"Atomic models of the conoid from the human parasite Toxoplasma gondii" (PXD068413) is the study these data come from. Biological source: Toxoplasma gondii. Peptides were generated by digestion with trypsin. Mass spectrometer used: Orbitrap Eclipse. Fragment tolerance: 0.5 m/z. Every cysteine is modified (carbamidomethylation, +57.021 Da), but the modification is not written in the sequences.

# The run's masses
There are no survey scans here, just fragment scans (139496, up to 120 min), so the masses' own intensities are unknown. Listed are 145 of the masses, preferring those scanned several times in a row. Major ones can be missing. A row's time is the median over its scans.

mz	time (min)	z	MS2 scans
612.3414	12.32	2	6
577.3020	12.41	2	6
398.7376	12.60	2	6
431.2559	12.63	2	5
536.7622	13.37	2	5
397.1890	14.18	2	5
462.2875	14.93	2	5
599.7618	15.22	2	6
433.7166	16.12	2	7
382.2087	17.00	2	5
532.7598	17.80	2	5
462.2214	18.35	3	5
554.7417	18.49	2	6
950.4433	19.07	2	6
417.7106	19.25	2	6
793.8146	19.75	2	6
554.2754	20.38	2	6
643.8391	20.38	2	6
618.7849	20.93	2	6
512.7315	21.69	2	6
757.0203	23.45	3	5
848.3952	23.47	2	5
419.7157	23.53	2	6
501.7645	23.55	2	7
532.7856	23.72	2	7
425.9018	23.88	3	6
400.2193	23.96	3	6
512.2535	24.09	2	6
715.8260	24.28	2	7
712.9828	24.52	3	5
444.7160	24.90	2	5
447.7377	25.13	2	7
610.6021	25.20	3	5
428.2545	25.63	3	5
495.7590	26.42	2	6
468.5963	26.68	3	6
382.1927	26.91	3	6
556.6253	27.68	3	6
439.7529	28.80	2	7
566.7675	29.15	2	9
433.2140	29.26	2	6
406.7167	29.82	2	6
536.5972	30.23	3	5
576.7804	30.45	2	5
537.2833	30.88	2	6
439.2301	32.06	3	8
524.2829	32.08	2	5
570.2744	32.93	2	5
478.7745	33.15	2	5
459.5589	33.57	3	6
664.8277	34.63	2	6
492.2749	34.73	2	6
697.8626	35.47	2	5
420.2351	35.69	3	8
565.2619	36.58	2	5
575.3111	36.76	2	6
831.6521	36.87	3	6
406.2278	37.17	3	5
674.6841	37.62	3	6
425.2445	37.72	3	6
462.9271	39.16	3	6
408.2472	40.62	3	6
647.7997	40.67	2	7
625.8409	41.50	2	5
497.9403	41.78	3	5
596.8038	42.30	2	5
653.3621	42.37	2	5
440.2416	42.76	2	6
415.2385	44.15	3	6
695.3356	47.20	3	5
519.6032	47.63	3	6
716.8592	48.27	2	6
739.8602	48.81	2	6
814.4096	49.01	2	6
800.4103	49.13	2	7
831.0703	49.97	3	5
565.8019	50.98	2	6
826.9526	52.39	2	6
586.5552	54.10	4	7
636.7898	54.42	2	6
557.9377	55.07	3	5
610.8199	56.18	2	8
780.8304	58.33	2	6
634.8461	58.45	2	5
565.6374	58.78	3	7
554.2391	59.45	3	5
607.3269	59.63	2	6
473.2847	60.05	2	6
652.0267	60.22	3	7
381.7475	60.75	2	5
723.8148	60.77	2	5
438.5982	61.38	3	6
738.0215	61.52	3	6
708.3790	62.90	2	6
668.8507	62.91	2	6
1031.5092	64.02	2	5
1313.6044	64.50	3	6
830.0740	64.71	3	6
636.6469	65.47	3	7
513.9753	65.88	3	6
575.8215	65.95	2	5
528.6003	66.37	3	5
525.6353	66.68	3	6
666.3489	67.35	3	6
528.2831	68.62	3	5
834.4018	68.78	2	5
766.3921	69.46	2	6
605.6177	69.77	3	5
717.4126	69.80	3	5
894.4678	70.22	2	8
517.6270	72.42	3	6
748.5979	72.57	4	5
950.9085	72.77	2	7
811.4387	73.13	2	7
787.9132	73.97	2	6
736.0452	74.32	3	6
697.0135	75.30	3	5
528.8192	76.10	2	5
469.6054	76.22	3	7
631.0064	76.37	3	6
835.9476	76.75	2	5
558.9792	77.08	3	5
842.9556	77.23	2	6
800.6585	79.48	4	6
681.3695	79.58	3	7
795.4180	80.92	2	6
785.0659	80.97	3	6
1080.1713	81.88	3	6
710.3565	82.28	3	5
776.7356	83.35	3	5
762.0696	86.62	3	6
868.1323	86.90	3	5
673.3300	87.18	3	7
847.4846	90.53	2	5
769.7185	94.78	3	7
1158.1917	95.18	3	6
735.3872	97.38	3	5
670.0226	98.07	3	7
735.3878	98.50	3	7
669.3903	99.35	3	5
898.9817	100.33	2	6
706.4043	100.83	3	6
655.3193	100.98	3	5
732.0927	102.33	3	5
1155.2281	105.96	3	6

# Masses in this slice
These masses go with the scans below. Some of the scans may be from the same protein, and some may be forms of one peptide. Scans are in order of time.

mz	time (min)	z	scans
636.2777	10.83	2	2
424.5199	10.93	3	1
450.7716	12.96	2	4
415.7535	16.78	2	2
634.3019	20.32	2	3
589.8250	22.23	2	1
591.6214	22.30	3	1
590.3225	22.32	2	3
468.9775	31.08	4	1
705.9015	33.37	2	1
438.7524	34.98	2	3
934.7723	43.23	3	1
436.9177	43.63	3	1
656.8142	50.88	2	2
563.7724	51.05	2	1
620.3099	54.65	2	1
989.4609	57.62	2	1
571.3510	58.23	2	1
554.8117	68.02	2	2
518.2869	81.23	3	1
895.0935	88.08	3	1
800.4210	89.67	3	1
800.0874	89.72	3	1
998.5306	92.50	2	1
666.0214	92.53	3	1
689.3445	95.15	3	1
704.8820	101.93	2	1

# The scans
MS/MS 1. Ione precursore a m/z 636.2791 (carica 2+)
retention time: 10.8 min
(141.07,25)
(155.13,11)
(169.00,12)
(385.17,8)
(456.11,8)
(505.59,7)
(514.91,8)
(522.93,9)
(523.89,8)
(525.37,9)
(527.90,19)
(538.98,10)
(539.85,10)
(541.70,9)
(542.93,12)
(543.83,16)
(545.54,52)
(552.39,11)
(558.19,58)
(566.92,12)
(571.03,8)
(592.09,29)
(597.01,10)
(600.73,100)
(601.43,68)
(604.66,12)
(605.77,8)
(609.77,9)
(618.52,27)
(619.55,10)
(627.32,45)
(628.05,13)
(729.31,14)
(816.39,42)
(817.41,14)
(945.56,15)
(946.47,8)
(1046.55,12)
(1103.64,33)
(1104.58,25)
Peak labels:
m/z 141.07: a2
m/z 169.00: b2
m/z 456.11: b5
m/z 514.91: y9-H2O 2+
m/z 525.37: b6-H2O
m/z 552.39: y10 2+
m/z 600.73: y11 2+
m/z 627.32: precursor-H2O 2+
m/z 729.31: y6
m/z 816.39: y7
m/z 817.41: y7 M+1
m/z 945.56: y8
m/z 946.47: y8 M+1
m/z 1046.55: y9
m/z 1103.64: y10
m/z 1104.58: y10 M+1
Peptide: APGTESEACGHR [0.90]

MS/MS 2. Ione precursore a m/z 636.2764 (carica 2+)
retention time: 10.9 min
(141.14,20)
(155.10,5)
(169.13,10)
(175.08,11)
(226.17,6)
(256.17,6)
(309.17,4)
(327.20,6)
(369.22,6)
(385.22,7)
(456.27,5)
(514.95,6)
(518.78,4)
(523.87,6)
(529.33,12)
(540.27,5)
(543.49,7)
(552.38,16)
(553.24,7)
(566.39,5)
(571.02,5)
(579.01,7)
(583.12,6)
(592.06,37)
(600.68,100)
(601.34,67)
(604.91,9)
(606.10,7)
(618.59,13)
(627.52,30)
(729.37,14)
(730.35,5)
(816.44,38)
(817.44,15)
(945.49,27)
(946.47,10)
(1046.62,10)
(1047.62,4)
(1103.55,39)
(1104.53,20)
The same precursor as scan 1 and at about the same time. Shared peaks include scan 1's b5, y6, y7, y8, y9, y10, y10 2+ and y11 2+.
Peak labels:
m/z 141.14: a2
m/z 169.13: b2
m/z 175.08: y1
m/z 226.17: b3
m/z 309.17: b4-H2O
m/z 327.20: b4
m/z 369.22: y3
m/z 456.27: b5
m/z 514.95: y9-H2O 2+
m/z 523.87: y9 2+
m/z 529.33: y4
m/z 552.38: y10 2+
m/z 592.06: y11-H2O 2+
m/z 600.68: y11 2+
m/z 627.52: precursor-H2O 2+
m/z 729.37: y6
m/z 730.35: y6 M+1
m/z 816.44: y7
m/z 817.44: y7 M+1
m/z 945.49: y8
m/z 946.47: y8 M+1
m/z 1046.62: y9
m/z 1047.62: y9 M+1
m/z 1103.55: y10
m/z 1104.53: y10 M+1
Peptide: APGTESEACGHR [0.99]

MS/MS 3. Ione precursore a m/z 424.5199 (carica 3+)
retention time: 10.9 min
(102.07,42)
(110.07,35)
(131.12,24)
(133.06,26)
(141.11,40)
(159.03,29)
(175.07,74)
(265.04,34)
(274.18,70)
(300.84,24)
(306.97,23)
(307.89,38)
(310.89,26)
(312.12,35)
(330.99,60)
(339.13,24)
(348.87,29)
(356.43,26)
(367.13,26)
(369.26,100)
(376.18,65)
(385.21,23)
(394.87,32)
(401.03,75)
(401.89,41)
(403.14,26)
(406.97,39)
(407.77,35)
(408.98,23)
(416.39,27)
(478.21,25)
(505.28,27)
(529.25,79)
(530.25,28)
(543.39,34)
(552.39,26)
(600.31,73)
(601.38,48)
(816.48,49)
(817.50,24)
Same neutral mass as scan 2, at another charge and at about the same time. The peaks in common include scan 2's y1, y3, y4, y7 and y10 2+.
Peak labels:
m/z 110.07: Imm-H
m/z 141.11: a2
m/z 175.07: y1
m/z 300.84: y5 2+
m/z 312.12: y2
m/z 356.43: y6-H2O 2+
m/z 369.26: y3
m/z 401.03: y11 3+
m/z 529.25: y4
m/z 530.25: y4 M+1
m/z 543.39: b6
m/z 552.39: y10 2+
m/z 600.31: y5
m/z 816.48: y7
m/z 817.50: y7 M+1
Peptide: APGTESEACGHR [0.99]

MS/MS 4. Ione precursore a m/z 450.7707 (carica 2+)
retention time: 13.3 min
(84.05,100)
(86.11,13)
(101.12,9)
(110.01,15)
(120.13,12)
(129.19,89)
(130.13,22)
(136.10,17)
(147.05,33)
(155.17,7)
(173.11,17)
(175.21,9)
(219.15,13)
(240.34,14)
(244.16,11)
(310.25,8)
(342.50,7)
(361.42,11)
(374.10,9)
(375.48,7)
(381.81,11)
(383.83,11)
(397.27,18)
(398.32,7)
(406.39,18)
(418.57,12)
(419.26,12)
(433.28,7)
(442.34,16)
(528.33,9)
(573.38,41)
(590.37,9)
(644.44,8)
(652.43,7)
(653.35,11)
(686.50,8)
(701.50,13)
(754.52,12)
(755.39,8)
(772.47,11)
Peak labels: -
Peptide: none found

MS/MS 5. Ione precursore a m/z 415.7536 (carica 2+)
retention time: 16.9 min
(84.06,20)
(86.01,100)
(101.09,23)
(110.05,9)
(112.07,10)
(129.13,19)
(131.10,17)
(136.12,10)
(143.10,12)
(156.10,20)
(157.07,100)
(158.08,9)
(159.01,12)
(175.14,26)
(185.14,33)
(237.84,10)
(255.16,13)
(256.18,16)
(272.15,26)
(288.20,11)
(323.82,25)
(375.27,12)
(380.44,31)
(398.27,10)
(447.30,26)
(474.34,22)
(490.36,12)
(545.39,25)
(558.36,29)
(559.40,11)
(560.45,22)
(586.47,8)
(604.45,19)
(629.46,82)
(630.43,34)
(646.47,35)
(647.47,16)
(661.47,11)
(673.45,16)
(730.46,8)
Peak labels:
m/z 86.01: Imm-L/I
m/z 157.07: a2 or y1-H2O
m/z 175.14: y1
m/z 185.14: b2
m/z 255.16: y2-NH3
m/z 256.18: b3
m/z 272.15: y2
m/z 288.20: y4 2+
m/z 323.82: y5 2+
m/z 375.27: a4
m/z 380.44: y6 2+
m/z 558.36: y4-NH3
m/z 646.47: y5
m/z 647.47: y5 M+1
Peptide: AIAFRPR [0.99]

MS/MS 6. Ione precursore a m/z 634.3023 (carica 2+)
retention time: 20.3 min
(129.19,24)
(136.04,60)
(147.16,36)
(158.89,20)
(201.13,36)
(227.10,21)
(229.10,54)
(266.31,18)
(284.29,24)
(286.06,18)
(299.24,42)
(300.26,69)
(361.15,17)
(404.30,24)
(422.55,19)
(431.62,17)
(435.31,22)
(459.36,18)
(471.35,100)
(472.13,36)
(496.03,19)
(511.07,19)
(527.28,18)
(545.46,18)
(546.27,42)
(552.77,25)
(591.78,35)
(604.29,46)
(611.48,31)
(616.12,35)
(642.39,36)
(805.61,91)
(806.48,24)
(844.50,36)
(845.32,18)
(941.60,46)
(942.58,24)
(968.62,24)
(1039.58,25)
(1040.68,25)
Peak labels:
m/z 129.19: y1-H2O
m/z 136.04: Imm-Y
m/z 147.16: y1
m/z 201.13: a2
m/z 229.10: b2
m/z 266.31: y2-H2O
m/z 284.29: y2
m/z 300.26: b3
m/z 435.31: a4
m/z 527.28: y5
m/z 642.39: y6
m/z 805.61: y7
m/z 806.48: y7 M+1
m/z 968.62: y8
m/z 1039.58: y9
Peptide: LDAYYDTAAHK [0.99]

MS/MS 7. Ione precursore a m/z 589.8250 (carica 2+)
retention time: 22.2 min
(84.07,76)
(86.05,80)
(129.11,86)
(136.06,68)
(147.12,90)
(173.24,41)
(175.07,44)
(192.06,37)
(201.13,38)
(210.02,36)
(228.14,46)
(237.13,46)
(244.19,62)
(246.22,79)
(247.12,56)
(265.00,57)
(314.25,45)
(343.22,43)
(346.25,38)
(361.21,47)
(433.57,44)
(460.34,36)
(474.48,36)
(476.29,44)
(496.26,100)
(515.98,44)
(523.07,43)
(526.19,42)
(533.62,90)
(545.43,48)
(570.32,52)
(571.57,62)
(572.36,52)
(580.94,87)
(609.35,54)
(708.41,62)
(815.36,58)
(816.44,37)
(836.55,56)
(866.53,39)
Peak labels:
m/z 129.11: y1-H2O
m/z 136.06: Imm-Y
m/z 147.12: y1
m/z 228.14: b2
m/z 343.22: b3
m/z 476.29: y8 2+
m/z 496.26: y4
m/z 570.32: b5
m/z 580.94: precursor-H2O 2+
m/z 609.35: y5
m/z 708.41: y6
m/z 836.55: y7
Peptide: LNDKVLYGEK [0.99]

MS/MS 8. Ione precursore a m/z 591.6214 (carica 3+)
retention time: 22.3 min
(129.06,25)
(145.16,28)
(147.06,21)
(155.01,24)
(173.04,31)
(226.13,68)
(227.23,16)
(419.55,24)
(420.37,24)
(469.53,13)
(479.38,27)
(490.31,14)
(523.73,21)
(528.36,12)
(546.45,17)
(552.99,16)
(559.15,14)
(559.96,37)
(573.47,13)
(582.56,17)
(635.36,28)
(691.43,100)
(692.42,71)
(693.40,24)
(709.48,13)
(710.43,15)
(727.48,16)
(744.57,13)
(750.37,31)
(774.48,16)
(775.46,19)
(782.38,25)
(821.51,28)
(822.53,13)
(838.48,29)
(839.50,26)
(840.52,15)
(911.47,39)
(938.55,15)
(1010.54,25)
Peak labels: -
Peptide: not identified

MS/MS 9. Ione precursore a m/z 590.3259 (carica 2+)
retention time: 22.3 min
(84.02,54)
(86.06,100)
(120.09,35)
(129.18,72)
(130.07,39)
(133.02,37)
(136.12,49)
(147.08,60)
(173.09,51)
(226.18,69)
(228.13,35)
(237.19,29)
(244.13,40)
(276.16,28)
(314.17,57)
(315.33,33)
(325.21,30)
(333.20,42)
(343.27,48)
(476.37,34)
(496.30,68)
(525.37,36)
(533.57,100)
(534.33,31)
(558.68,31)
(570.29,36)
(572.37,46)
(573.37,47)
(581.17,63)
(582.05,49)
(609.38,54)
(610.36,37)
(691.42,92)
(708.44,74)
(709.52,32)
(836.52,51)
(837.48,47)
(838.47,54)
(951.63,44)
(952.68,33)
Peak labels:
m/z 129.18: y1-H2O
m/z 136.12: Imm-Y
m/z 147.08: y1
m/z 228.13: b2
m/z 276.16: y2
m/z 325.21: b3-H2O
m/z 333.20: y3
m/z 343.27: b3
m/z 476.37: y8 2+
m/z 496.30: y4
m/z 533.57: y9 2+
m/z 570.29: b5
m/z 581.17: precursor-H2O 2+
m/z 609.38: y5
m/z 708.44: y6
m/z 709.52: y6 M+1
m/z 836.52: y7
m/z 951.63: y8
m/z 952.68: y8 M+1
Peptide: LNDKVLYGEK as its M+1 isotope [0.99]

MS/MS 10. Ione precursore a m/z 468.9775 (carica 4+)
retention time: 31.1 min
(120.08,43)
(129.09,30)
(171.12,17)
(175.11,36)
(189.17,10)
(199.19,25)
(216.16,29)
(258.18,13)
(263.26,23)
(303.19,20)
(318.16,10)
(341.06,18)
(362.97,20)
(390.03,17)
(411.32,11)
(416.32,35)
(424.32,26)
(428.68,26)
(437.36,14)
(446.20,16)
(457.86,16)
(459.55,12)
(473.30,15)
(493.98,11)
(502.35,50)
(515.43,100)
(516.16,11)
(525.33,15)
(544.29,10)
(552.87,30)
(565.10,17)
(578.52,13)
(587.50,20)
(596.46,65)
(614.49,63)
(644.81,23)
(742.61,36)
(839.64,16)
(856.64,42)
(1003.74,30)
Peak labels:
m/z 129.09: y1-H2O
m/z 258.18: b2
m/z 411.32: y4-NH3
m/z 446.20: b4
m/z 459.55: b9 2+
m/z 596.46: y6-H2O
m/z 614.49: y6
Peptide: KETSEAAEAGEVGEGSPPK [0.45]; alternatively something unlisted [0.55]

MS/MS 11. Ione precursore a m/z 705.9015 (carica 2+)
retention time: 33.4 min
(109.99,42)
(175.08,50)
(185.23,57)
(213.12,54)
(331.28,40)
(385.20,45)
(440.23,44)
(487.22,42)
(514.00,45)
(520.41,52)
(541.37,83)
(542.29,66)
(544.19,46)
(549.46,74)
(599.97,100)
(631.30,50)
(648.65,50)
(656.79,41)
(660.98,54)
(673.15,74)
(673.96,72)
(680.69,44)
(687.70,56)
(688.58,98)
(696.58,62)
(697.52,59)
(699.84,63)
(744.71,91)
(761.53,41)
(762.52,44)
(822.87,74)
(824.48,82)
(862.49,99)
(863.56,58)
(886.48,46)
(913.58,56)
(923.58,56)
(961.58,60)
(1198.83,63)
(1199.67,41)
Peak labels:
m/z 109.99: Imm-H
m/z 185.23: a2
m/z 213.12: b2
m/z 331.28: y3
m/z 385.20: b4
m/z 514.00: y9 2+
m/z 549.46: y10 2+
m/z 599.97: y11 2+
m/z 656.79: y12 2+ or y6
m/z 913.58: y8
m/z 1198.83: y11
m/z 1199.67: y11 M+1
Peptide: VLTALEQHTSIAK [0.95]

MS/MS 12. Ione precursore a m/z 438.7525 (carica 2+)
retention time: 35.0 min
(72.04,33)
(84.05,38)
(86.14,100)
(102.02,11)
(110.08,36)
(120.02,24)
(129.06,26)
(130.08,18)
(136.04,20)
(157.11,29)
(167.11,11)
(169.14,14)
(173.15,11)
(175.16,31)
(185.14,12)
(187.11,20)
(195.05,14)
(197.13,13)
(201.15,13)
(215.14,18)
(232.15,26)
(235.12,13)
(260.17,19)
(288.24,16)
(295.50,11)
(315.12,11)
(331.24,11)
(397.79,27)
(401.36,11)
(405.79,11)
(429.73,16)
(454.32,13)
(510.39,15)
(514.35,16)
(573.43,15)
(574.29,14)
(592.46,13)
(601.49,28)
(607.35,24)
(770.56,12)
Peak labels: -
Peptide: no confident match

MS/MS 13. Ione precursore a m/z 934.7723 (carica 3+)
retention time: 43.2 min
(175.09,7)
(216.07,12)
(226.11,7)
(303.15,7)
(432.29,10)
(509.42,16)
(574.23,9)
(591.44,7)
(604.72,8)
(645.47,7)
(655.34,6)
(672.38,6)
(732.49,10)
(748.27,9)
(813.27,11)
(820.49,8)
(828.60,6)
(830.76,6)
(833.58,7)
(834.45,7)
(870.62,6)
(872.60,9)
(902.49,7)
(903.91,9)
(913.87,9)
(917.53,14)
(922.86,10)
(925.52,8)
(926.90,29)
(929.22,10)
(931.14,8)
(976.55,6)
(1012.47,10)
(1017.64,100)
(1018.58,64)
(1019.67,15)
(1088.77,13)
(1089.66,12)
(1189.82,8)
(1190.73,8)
Peak labels:
m/z 175.09: y1
m/z 216.07: b2
m/z 303.15: b3
m/z 432.29: y4
m/z 509.42: y11 2+ or a5
m/z 574.23: y6
m/z 645.47: y7
m/z 732.49: y8
m/z 833.58: y9
m/z 902.49: y10-H2O
m/z 925.52: b9
m/z 929.22: precursor-H2O 3+
m/z 976.55: b20-H2O 2+
m/z 1012.47: b10
m/z 1017.64: y11
m/z 1018.58: y11 M+1
m/z 1088.77: y12
m/z 1089.66: y12 M+1
m/z 1189.82: y13
m/z 1190.73: y13 M+1
Peptide: SQSFSGTETSPQSTSTTAPSTSAAAVASR [0.90]

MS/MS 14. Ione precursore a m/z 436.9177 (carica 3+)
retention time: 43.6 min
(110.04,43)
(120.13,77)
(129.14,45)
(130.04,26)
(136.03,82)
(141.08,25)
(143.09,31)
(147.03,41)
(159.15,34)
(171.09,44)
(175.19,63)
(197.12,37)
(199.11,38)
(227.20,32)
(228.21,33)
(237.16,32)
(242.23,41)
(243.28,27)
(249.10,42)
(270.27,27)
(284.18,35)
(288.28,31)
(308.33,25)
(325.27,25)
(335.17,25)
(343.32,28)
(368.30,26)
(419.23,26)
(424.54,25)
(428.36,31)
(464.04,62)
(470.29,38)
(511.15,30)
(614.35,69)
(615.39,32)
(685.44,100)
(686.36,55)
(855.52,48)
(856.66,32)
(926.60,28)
Peak labels:
m/z 110.04: Imm-H
m/z 129.14: a2
m/z 175.19: y1
m/z 242.23: a3
m/z 270.27: b3
m/z 343.32: y6 2+
m/z 419.23: y8-H2O 2+
m/z 428.36: y8 2+
m/z 464.04: y9 2+
m/z 511.15: b11 2+
m/z 614.35: y5
m/z 615.39: y5 M+1
m/z 685.44: y6
m/z 686.36: y6 M+1
m/z 855.52: y8
m/z 856.66: y8 M+1
m/z 926.60: y9
Peptide: VGLLAGLASTHNR [0.99]

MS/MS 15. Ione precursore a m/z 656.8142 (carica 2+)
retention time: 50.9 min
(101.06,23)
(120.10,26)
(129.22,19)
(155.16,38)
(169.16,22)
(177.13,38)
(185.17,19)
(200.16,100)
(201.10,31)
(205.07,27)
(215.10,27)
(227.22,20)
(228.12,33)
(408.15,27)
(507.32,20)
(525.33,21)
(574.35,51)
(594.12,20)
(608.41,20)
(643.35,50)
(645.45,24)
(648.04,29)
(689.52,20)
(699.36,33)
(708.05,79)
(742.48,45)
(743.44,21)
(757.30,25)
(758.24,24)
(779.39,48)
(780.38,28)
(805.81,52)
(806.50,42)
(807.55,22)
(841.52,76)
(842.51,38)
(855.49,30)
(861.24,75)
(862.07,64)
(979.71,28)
Peak labels:
m/z 120.10: Imm-F
m/z 129.22: y1-H2O
m/z 177.13: a2
m/z 205.07: b2
m/z 408.15: y3
m/z 507.32: y4
m/z 594.12: y5
m/z 648.04: precursor-H2O 2+
m/z 708.05: y6
m/z 779.39: y7
m/z 780.38: y7 M+1
m/z 806.50: b8
m/z 807.55: b8 M+1
m/z 979.71: y9
Peptide: GFESLANSVTCK [0.99]

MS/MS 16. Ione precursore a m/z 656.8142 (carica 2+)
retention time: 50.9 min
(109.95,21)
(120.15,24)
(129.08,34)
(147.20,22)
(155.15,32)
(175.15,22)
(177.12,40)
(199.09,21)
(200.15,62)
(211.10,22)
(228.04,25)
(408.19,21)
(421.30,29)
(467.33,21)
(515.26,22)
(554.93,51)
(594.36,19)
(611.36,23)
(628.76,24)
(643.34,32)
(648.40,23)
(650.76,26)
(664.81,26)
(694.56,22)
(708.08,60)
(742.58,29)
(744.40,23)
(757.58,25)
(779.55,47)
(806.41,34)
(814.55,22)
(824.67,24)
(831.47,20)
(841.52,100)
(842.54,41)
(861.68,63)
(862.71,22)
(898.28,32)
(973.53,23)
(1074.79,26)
Same precursor as scan 15 and at about the same time. Shared peaks include that scan's b8, y3, y5, y6 and y7.
Peak labels:
m/z 120.15: Imm-F
m/z 129.08: y1-H2O
m/z 147.20: y1
m/z 177.12: a2
m/z 408.19: y3
m/z 421.30: b4
m/z 554.93: y10 2+
m/z 594.36: y5
m/z 628.76: y11 2+
m/z 708.08: y6
m/z 779.55: y7
m/z 806.41: b8
Peptide: GFESLANSVTCK [0.99]

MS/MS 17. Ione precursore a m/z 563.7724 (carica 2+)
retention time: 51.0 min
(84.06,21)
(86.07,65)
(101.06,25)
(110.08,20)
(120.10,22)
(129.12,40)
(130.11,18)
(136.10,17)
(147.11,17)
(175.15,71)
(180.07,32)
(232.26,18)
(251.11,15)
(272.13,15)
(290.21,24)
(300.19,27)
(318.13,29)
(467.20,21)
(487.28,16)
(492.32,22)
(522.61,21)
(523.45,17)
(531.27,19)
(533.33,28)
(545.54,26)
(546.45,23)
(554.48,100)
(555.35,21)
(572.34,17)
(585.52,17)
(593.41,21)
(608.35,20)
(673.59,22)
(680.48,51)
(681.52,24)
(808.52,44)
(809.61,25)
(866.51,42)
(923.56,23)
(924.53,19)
Peak labels: -
Peptide: not identified

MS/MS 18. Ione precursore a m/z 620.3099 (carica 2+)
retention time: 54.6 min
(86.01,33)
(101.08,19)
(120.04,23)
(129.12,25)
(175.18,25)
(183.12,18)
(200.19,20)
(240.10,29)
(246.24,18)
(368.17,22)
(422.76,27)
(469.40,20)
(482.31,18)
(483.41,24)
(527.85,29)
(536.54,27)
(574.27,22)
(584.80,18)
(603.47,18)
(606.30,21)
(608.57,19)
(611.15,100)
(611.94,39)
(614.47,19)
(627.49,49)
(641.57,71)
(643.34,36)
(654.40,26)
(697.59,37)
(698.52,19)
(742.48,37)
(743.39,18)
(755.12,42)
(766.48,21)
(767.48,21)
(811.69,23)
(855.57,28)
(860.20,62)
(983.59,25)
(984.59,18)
Peak labels:
m/z 86.01: Imm-L/I
m/z 101.08: a1
m/z 120.04: Imm-F
m/z 175.18: y1
m/z 368.17: b3-NH3
m/z 469.40: y3
m/z 611.15: precursor-H2O 2+
m/z 627.49: y5
m/z 742.48: y6
m/z 743.39: y6 M+1
m/z 855.57: y7
m/z 983.59: y8
m/z 984.59: y8 M+1
Peptide: QQQLDSAFFR [0.99]

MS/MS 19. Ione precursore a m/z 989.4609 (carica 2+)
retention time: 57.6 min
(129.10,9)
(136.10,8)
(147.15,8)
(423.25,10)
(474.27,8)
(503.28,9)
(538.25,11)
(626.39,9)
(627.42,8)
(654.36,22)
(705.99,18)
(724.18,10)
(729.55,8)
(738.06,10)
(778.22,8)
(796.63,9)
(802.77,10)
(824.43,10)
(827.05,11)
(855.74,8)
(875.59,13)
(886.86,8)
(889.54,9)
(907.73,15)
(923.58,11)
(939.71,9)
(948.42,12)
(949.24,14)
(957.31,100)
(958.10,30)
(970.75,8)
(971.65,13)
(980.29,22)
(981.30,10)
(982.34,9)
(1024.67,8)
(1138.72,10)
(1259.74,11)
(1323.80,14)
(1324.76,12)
Peak labels: -
Peptide: no confident match

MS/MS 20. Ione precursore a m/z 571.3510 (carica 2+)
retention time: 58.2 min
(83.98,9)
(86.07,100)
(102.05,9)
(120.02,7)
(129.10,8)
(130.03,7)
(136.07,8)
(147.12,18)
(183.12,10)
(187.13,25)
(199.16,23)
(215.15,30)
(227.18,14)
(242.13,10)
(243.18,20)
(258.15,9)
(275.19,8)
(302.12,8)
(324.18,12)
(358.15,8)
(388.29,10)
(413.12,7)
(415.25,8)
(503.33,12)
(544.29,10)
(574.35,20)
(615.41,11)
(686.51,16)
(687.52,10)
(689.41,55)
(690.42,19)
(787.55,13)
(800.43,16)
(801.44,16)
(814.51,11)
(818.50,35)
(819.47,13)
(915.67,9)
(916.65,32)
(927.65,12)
Peak labels:
m/z 86.07: Imm-L/I
m/z 129.10: y1-H2O
m/z 147.12: y1
m/z 187.13: a2
m/z 215.15: b2
m/z 544.29: y5
m/z 615.41: y6
m/z 686.51: y7
m/z 814.51: y8
m/z 927.65: y9
Peptide: TLLQAAVAQVK [0.98]

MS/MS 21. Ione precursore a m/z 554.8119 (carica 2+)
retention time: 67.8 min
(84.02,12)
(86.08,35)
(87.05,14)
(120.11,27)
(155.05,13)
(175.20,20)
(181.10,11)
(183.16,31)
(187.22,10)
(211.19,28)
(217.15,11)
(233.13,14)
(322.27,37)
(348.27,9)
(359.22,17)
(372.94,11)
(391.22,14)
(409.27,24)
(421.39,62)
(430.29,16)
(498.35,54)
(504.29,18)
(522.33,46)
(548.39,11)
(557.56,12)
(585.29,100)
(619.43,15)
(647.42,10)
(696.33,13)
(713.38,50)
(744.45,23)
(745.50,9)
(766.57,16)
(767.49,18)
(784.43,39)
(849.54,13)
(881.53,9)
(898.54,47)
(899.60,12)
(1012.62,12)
Peak labels:
m/z 120.11: Imm-F
m/z 175.20: y1
m/z 183.16: a2
m/z 211.19: b2
m/z 322.27: y2
m/z 348.27: b4-NH3
m/z 372.94: y6 2+
m/z 421.39: y7 2+
m/z 498.35: y9 2+
m/z 647.42: y5
m/z 744.45: y6
m/z 745.50: y6 M+1
m/z 881.53: y8-NH3
m/z 898.54: y8
m/z 899.60: y8 M+1
Peptide: LPGPPPLDFR [0.99]

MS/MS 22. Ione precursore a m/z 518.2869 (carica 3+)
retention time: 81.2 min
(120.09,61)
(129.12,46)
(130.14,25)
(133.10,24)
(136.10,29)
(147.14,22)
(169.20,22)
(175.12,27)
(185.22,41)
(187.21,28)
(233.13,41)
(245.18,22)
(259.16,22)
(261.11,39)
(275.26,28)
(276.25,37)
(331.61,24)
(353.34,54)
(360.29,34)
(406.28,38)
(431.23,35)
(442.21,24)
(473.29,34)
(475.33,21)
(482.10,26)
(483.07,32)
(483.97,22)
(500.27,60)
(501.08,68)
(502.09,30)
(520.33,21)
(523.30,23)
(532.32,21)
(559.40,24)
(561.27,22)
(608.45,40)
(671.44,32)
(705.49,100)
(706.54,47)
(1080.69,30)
Peak labels:
m/z 120.09: Imm-F
m/z 129.12: y1-H2O
m/z 147.14: y1
m/z 185.22: a2
m/z 275.26: y2
m/z 276.25: y4 2+
m/z 353.34: y6 2+
m/z 360.29: b3
m/z 473.29: b4 or b8 2+
m/z 608.45: y5
m/z 705.49: y6
m/z 706.54: y6 M+1
m/z 1080.69: y9
Peptide: IVM(ox)LFDLPGFEKK [0.99]

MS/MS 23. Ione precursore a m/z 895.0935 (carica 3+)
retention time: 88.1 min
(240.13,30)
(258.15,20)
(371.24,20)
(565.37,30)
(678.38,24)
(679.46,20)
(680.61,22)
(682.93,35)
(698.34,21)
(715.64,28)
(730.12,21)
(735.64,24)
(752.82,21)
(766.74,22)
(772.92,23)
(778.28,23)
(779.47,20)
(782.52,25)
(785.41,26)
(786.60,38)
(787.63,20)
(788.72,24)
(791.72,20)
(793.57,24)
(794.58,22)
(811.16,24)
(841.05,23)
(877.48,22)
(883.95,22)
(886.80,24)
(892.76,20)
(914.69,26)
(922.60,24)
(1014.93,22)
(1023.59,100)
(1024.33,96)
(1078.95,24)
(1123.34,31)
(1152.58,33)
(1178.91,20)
Peak labels:
m/z 258.15: b3
m/z 371.24: b4
m/z 565.37: y5
m/z 678.38: y6
m/z 766.74: b16 2+
m/z 782.52: b9
m/z 793.57: y7
m/z 922.60: y8
m/z 1023.59: y9
m/z 1152.58: y10
Peptide: GSLLVAGLAVASEM(ox)SEETEDLSDSTR [0.90]

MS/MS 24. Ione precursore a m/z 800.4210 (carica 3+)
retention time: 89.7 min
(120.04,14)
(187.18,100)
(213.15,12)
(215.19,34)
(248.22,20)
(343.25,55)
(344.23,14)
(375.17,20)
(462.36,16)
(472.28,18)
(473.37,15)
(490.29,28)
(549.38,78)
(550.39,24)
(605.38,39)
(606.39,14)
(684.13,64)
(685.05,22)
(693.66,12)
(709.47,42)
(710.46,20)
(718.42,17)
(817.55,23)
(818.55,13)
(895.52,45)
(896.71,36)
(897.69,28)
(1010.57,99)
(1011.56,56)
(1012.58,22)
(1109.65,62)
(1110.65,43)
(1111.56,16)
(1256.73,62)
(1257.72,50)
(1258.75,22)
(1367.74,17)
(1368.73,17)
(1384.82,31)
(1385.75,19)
Peak labels:
m/z 120.04: Imm-F
m/z 213.15: b2
m/z 605.38: y5
m/z 606.39: y5 M+1
m/z 684.13: b13 2+
m/z 709.47: y12 2+
m/z 718.42: y6
m/z 817.55: y7
m/z 818.55: y7 M+1
m/z 895.52: y16 2+
m/z 1109.65: b11
m/z 1110.65: b11 M+1
m/z 1367.74: b13
m/z 1368.73: b13 M+1
Peptide: LVIPEGGFPAQEETIVLGCNVR as its M+1 isotope [0.90]

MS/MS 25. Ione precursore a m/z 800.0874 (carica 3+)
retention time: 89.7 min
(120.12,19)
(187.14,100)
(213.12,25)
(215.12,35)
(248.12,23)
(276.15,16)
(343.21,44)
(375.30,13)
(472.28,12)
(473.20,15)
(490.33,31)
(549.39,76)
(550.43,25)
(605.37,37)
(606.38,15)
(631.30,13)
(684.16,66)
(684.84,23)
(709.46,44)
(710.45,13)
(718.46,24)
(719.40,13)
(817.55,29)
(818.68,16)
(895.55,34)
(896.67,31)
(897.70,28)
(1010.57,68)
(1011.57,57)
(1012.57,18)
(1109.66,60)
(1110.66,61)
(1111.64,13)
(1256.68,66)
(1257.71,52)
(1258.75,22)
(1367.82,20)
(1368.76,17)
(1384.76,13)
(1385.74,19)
Peak labels:
m/z 120.12: Imm-F
m/z 213.12: b2
m/z 605.37: y5
m/z 606.38: y5 M+1
m/z 684.16: b13 2+
m/z 709.46: y12 2+
m/z 718.46: y6
m/z 719.40: y6 M+1
m/z 817.55: y7
m/z 818.68: y7 M+1
m/z 895.55: y16 2+
m/z 1109.66: b11
m/z 1367.82: b13
m/z 1368.76: b13 M+1
Peptide: LVIPEGGFPAQEETIVLGCNVR [0.90]

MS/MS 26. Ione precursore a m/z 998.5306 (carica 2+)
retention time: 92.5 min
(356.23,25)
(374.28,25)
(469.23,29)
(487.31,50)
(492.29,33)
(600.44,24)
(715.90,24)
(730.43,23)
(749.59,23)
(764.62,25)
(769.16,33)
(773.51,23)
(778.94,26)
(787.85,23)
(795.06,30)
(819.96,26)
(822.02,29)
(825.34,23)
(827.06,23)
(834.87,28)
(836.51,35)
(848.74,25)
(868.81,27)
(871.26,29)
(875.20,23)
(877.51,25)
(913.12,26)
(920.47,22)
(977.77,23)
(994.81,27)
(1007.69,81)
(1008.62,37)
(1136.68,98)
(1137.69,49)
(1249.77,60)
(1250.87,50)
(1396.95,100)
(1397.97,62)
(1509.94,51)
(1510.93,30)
Peak labels:
m/z 356.23: b4-H2O
m/z 374.28: b4
m/z 469.23: b5-H2O
m/z 487.31: b5
m/z 492.29: y4
m/z 600.44: b6
m/z 730.43: b7-NH3
m/z 749.59: y7
m/z 836.51: y8
m/z 1007.69: y10
m/z 1008.62: y10 M+1
m/z 1136.68: y11
m/z 1137.69: y11 M+1
m/z 1249.77: y12
m/z 1250.87: y12 M+1
m/z 1396.95: y13
m/z 1397.97: y13 M+1
m/z 1509.94: y14
m/z 1510.93: y14 M+1
Peptide: SASQLIFLEGNSASVGFLR [0.99]

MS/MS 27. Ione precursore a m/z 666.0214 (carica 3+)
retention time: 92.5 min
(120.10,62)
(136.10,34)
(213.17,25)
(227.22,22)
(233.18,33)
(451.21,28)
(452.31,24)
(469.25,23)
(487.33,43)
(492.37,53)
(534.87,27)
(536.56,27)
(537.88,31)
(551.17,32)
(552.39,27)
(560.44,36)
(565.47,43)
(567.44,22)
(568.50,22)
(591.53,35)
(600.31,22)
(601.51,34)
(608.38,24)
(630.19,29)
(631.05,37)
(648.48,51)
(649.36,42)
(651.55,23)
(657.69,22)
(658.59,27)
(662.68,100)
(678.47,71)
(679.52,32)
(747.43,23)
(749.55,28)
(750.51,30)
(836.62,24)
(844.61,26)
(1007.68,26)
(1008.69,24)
The same neutral mass as scan 26, at another charge and at about the same time. The peaks in common include that scan's b5, b6, y4, y7, y8 and y10.
Peak labels:
m/z 120.10: Imm-F
m/z 469.25: b5-H2O
m/z 487.33: b5
m/z 492.37: y4
m/z 591.53: y5
m/z 600.31: b6
m/z 678.47: y6
m/z 679.52: y6 M+1
m/z 747.43: b7
m/z 749.55: y7
m/z 836.62: y8
m/z 1007.68: y10
Peptide: SASQLIFLEGNSASVGFLR [0.99]

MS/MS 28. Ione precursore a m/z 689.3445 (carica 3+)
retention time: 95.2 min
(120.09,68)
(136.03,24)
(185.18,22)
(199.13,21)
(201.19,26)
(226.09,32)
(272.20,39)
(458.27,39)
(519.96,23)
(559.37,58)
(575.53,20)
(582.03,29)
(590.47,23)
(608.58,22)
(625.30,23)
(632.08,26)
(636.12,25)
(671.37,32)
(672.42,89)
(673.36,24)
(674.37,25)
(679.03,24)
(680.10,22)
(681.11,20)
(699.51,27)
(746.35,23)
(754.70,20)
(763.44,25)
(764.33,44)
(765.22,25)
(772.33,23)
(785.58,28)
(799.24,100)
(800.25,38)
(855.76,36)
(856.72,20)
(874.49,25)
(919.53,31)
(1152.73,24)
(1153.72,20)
Peak labels:
m/z 120.09: Imm-F
m/z 201.19: a2 or y3 2+
m/z 272.20: y2
m/z 458.27: y4
m/z 559.37: y5
m/z 672.42: y6
m/z 673.36: y6 M+1
m/z 754.70: b13 2+
m/z 772.33: b7
m/z 785.58: y7
m/z 855.76: y15 2+
m/z 919.53: y16 2+ or b8
Peptide: VEQQTADFFSQLLTGEPR [0.99]

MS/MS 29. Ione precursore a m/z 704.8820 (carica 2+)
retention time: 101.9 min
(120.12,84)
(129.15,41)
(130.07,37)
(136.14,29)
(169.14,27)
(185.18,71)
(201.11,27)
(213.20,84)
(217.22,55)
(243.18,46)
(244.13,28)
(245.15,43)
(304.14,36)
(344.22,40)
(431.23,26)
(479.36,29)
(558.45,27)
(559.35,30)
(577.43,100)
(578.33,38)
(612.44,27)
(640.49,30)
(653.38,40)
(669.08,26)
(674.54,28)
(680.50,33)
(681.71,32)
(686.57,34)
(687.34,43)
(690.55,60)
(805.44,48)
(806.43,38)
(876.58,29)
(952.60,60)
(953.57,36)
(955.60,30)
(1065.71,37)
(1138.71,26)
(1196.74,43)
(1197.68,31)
Peak labels:
m/z 120.12: Imm-F
m/z 129.15: y1-H2O
m/z 185.18: a2
m/z 213.20: b2
m/z 344.22: b3
m/z 559.35: y5-H2O
m/z 577.43: y5
m/z 578.33: y5 M+1
m/z 690.55: y6
m/z 805.44: y7
m/z 952.60: y8
m/z 953.57: y8 M+1
m/z 1065.71: y9
m/z 1196.74: y10
m/z 1197.68: y10 M+1
Peptide: IVMLFDLPGFEK [0.99]

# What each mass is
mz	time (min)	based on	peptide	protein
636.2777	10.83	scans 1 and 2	APGTESEACGHR	HSP21
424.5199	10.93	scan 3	APGTESEACGHR	HSP21
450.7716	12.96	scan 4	unassigned	-
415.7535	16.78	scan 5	AIAFRPR	HSP21
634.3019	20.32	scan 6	LDAYYDTAAHK	HSP21
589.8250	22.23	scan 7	LNDKVLYGEK	HSP21
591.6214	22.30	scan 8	unassigned	-
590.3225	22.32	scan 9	LNDKVLYGEK as its M+1 isotope	HSP21
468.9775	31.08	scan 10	KETSEAAEAGEVGEGSPPK (only a guess)	Uncharacterized protein (A0A7J6K8H3), if the peptide is right
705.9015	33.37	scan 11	VLTALEQHTSIAK	Uncharacterized protein (A0A7J6K8H3)
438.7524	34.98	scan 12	unassigned	-
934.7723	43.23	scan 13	SQSFSGTETSPQSTSTTAPSTSAAAVASR	Uncharacterized protein (A0A7J6K8H3)
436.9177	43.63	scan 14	VGLLAGLASTHNR	DUF2423 domain-containing protein (S8FB45)
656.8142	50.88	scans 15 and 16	GFESLANSVTCK	Uncharacterized protein (A0A7J6K8H3)
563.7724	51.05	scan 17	unassigned	-
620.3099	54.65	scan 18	QQQLDSAFFR	Uncharacterized protein (A0A7J6K8H3)
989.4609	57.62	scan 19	unassigned	-
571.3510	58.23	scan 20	TLLQAAVAQVK	Uncharacterized protein (A0A7J6K8H3)
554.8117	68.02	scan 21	LPGPPPLDFR	DUF2423 domain-containing protein (S8FB45)
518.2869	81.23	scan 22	IVM(ox)LFDLPGFEKK	HSP21
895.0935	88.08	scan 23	GSLLVAGLAVASEM(ox)SEETEDLSDSTR	Uncharacterized protein (A0A7J6K8H3)
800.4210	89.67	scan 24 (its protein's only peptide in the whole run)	LVIPEGGFPAQEETIVLGCNVR as its M+1 isotope	SRS36D (rests on one peptide)
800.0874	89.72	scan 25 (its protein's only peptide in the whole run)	LVIPEGGFPAQEETIVLGCNVR	SRS36D (rests on one peptide)
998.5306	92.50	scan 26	SASQLIFLEGNSASVGFLR	Uncharacterized protein (A0A7J6K8H3)
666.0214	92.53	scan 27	SASQLIFLEGNSASVGFLR	Uncharacterized protein (A0A7J6K8H3)
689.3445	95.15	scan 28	VEQQTADFFSQLLTGEPR	Uncharacterized protein (A0A7J6K8H3)
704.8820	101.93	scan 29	IVMLFDLPGFEK	HSP21

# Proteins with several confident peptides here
- Scans 1, 2, 3, 5, 6, 7, 9, 22 and 29: 6 peptides of Heat shock protein HSP21 (HSP21, A0A125YS40). These scans cover residues 11-22, 78-108 and 128-137 of its 195 residues.
- Scans 11, 13, 15, 16, 18, 20, 23, 26, 27 and 28: 8 peptides of Uncharacterized protein (TGRH88_025310, A0A7J6K8H3). These scans cover residues 149-161, 839-867, 929-954, 1188-1206, 1562-1573, 1662-1679, 1708-1717 and 1906-1916 of its 2072 residues. Scan 10 may belong here too.
- Scans 14 and 21: 2 peptides of DUF2423 domain-containing protein (TGME49_221970, S8FB45). These scans cover residues 71-80 and 84-96 of its 228 residues.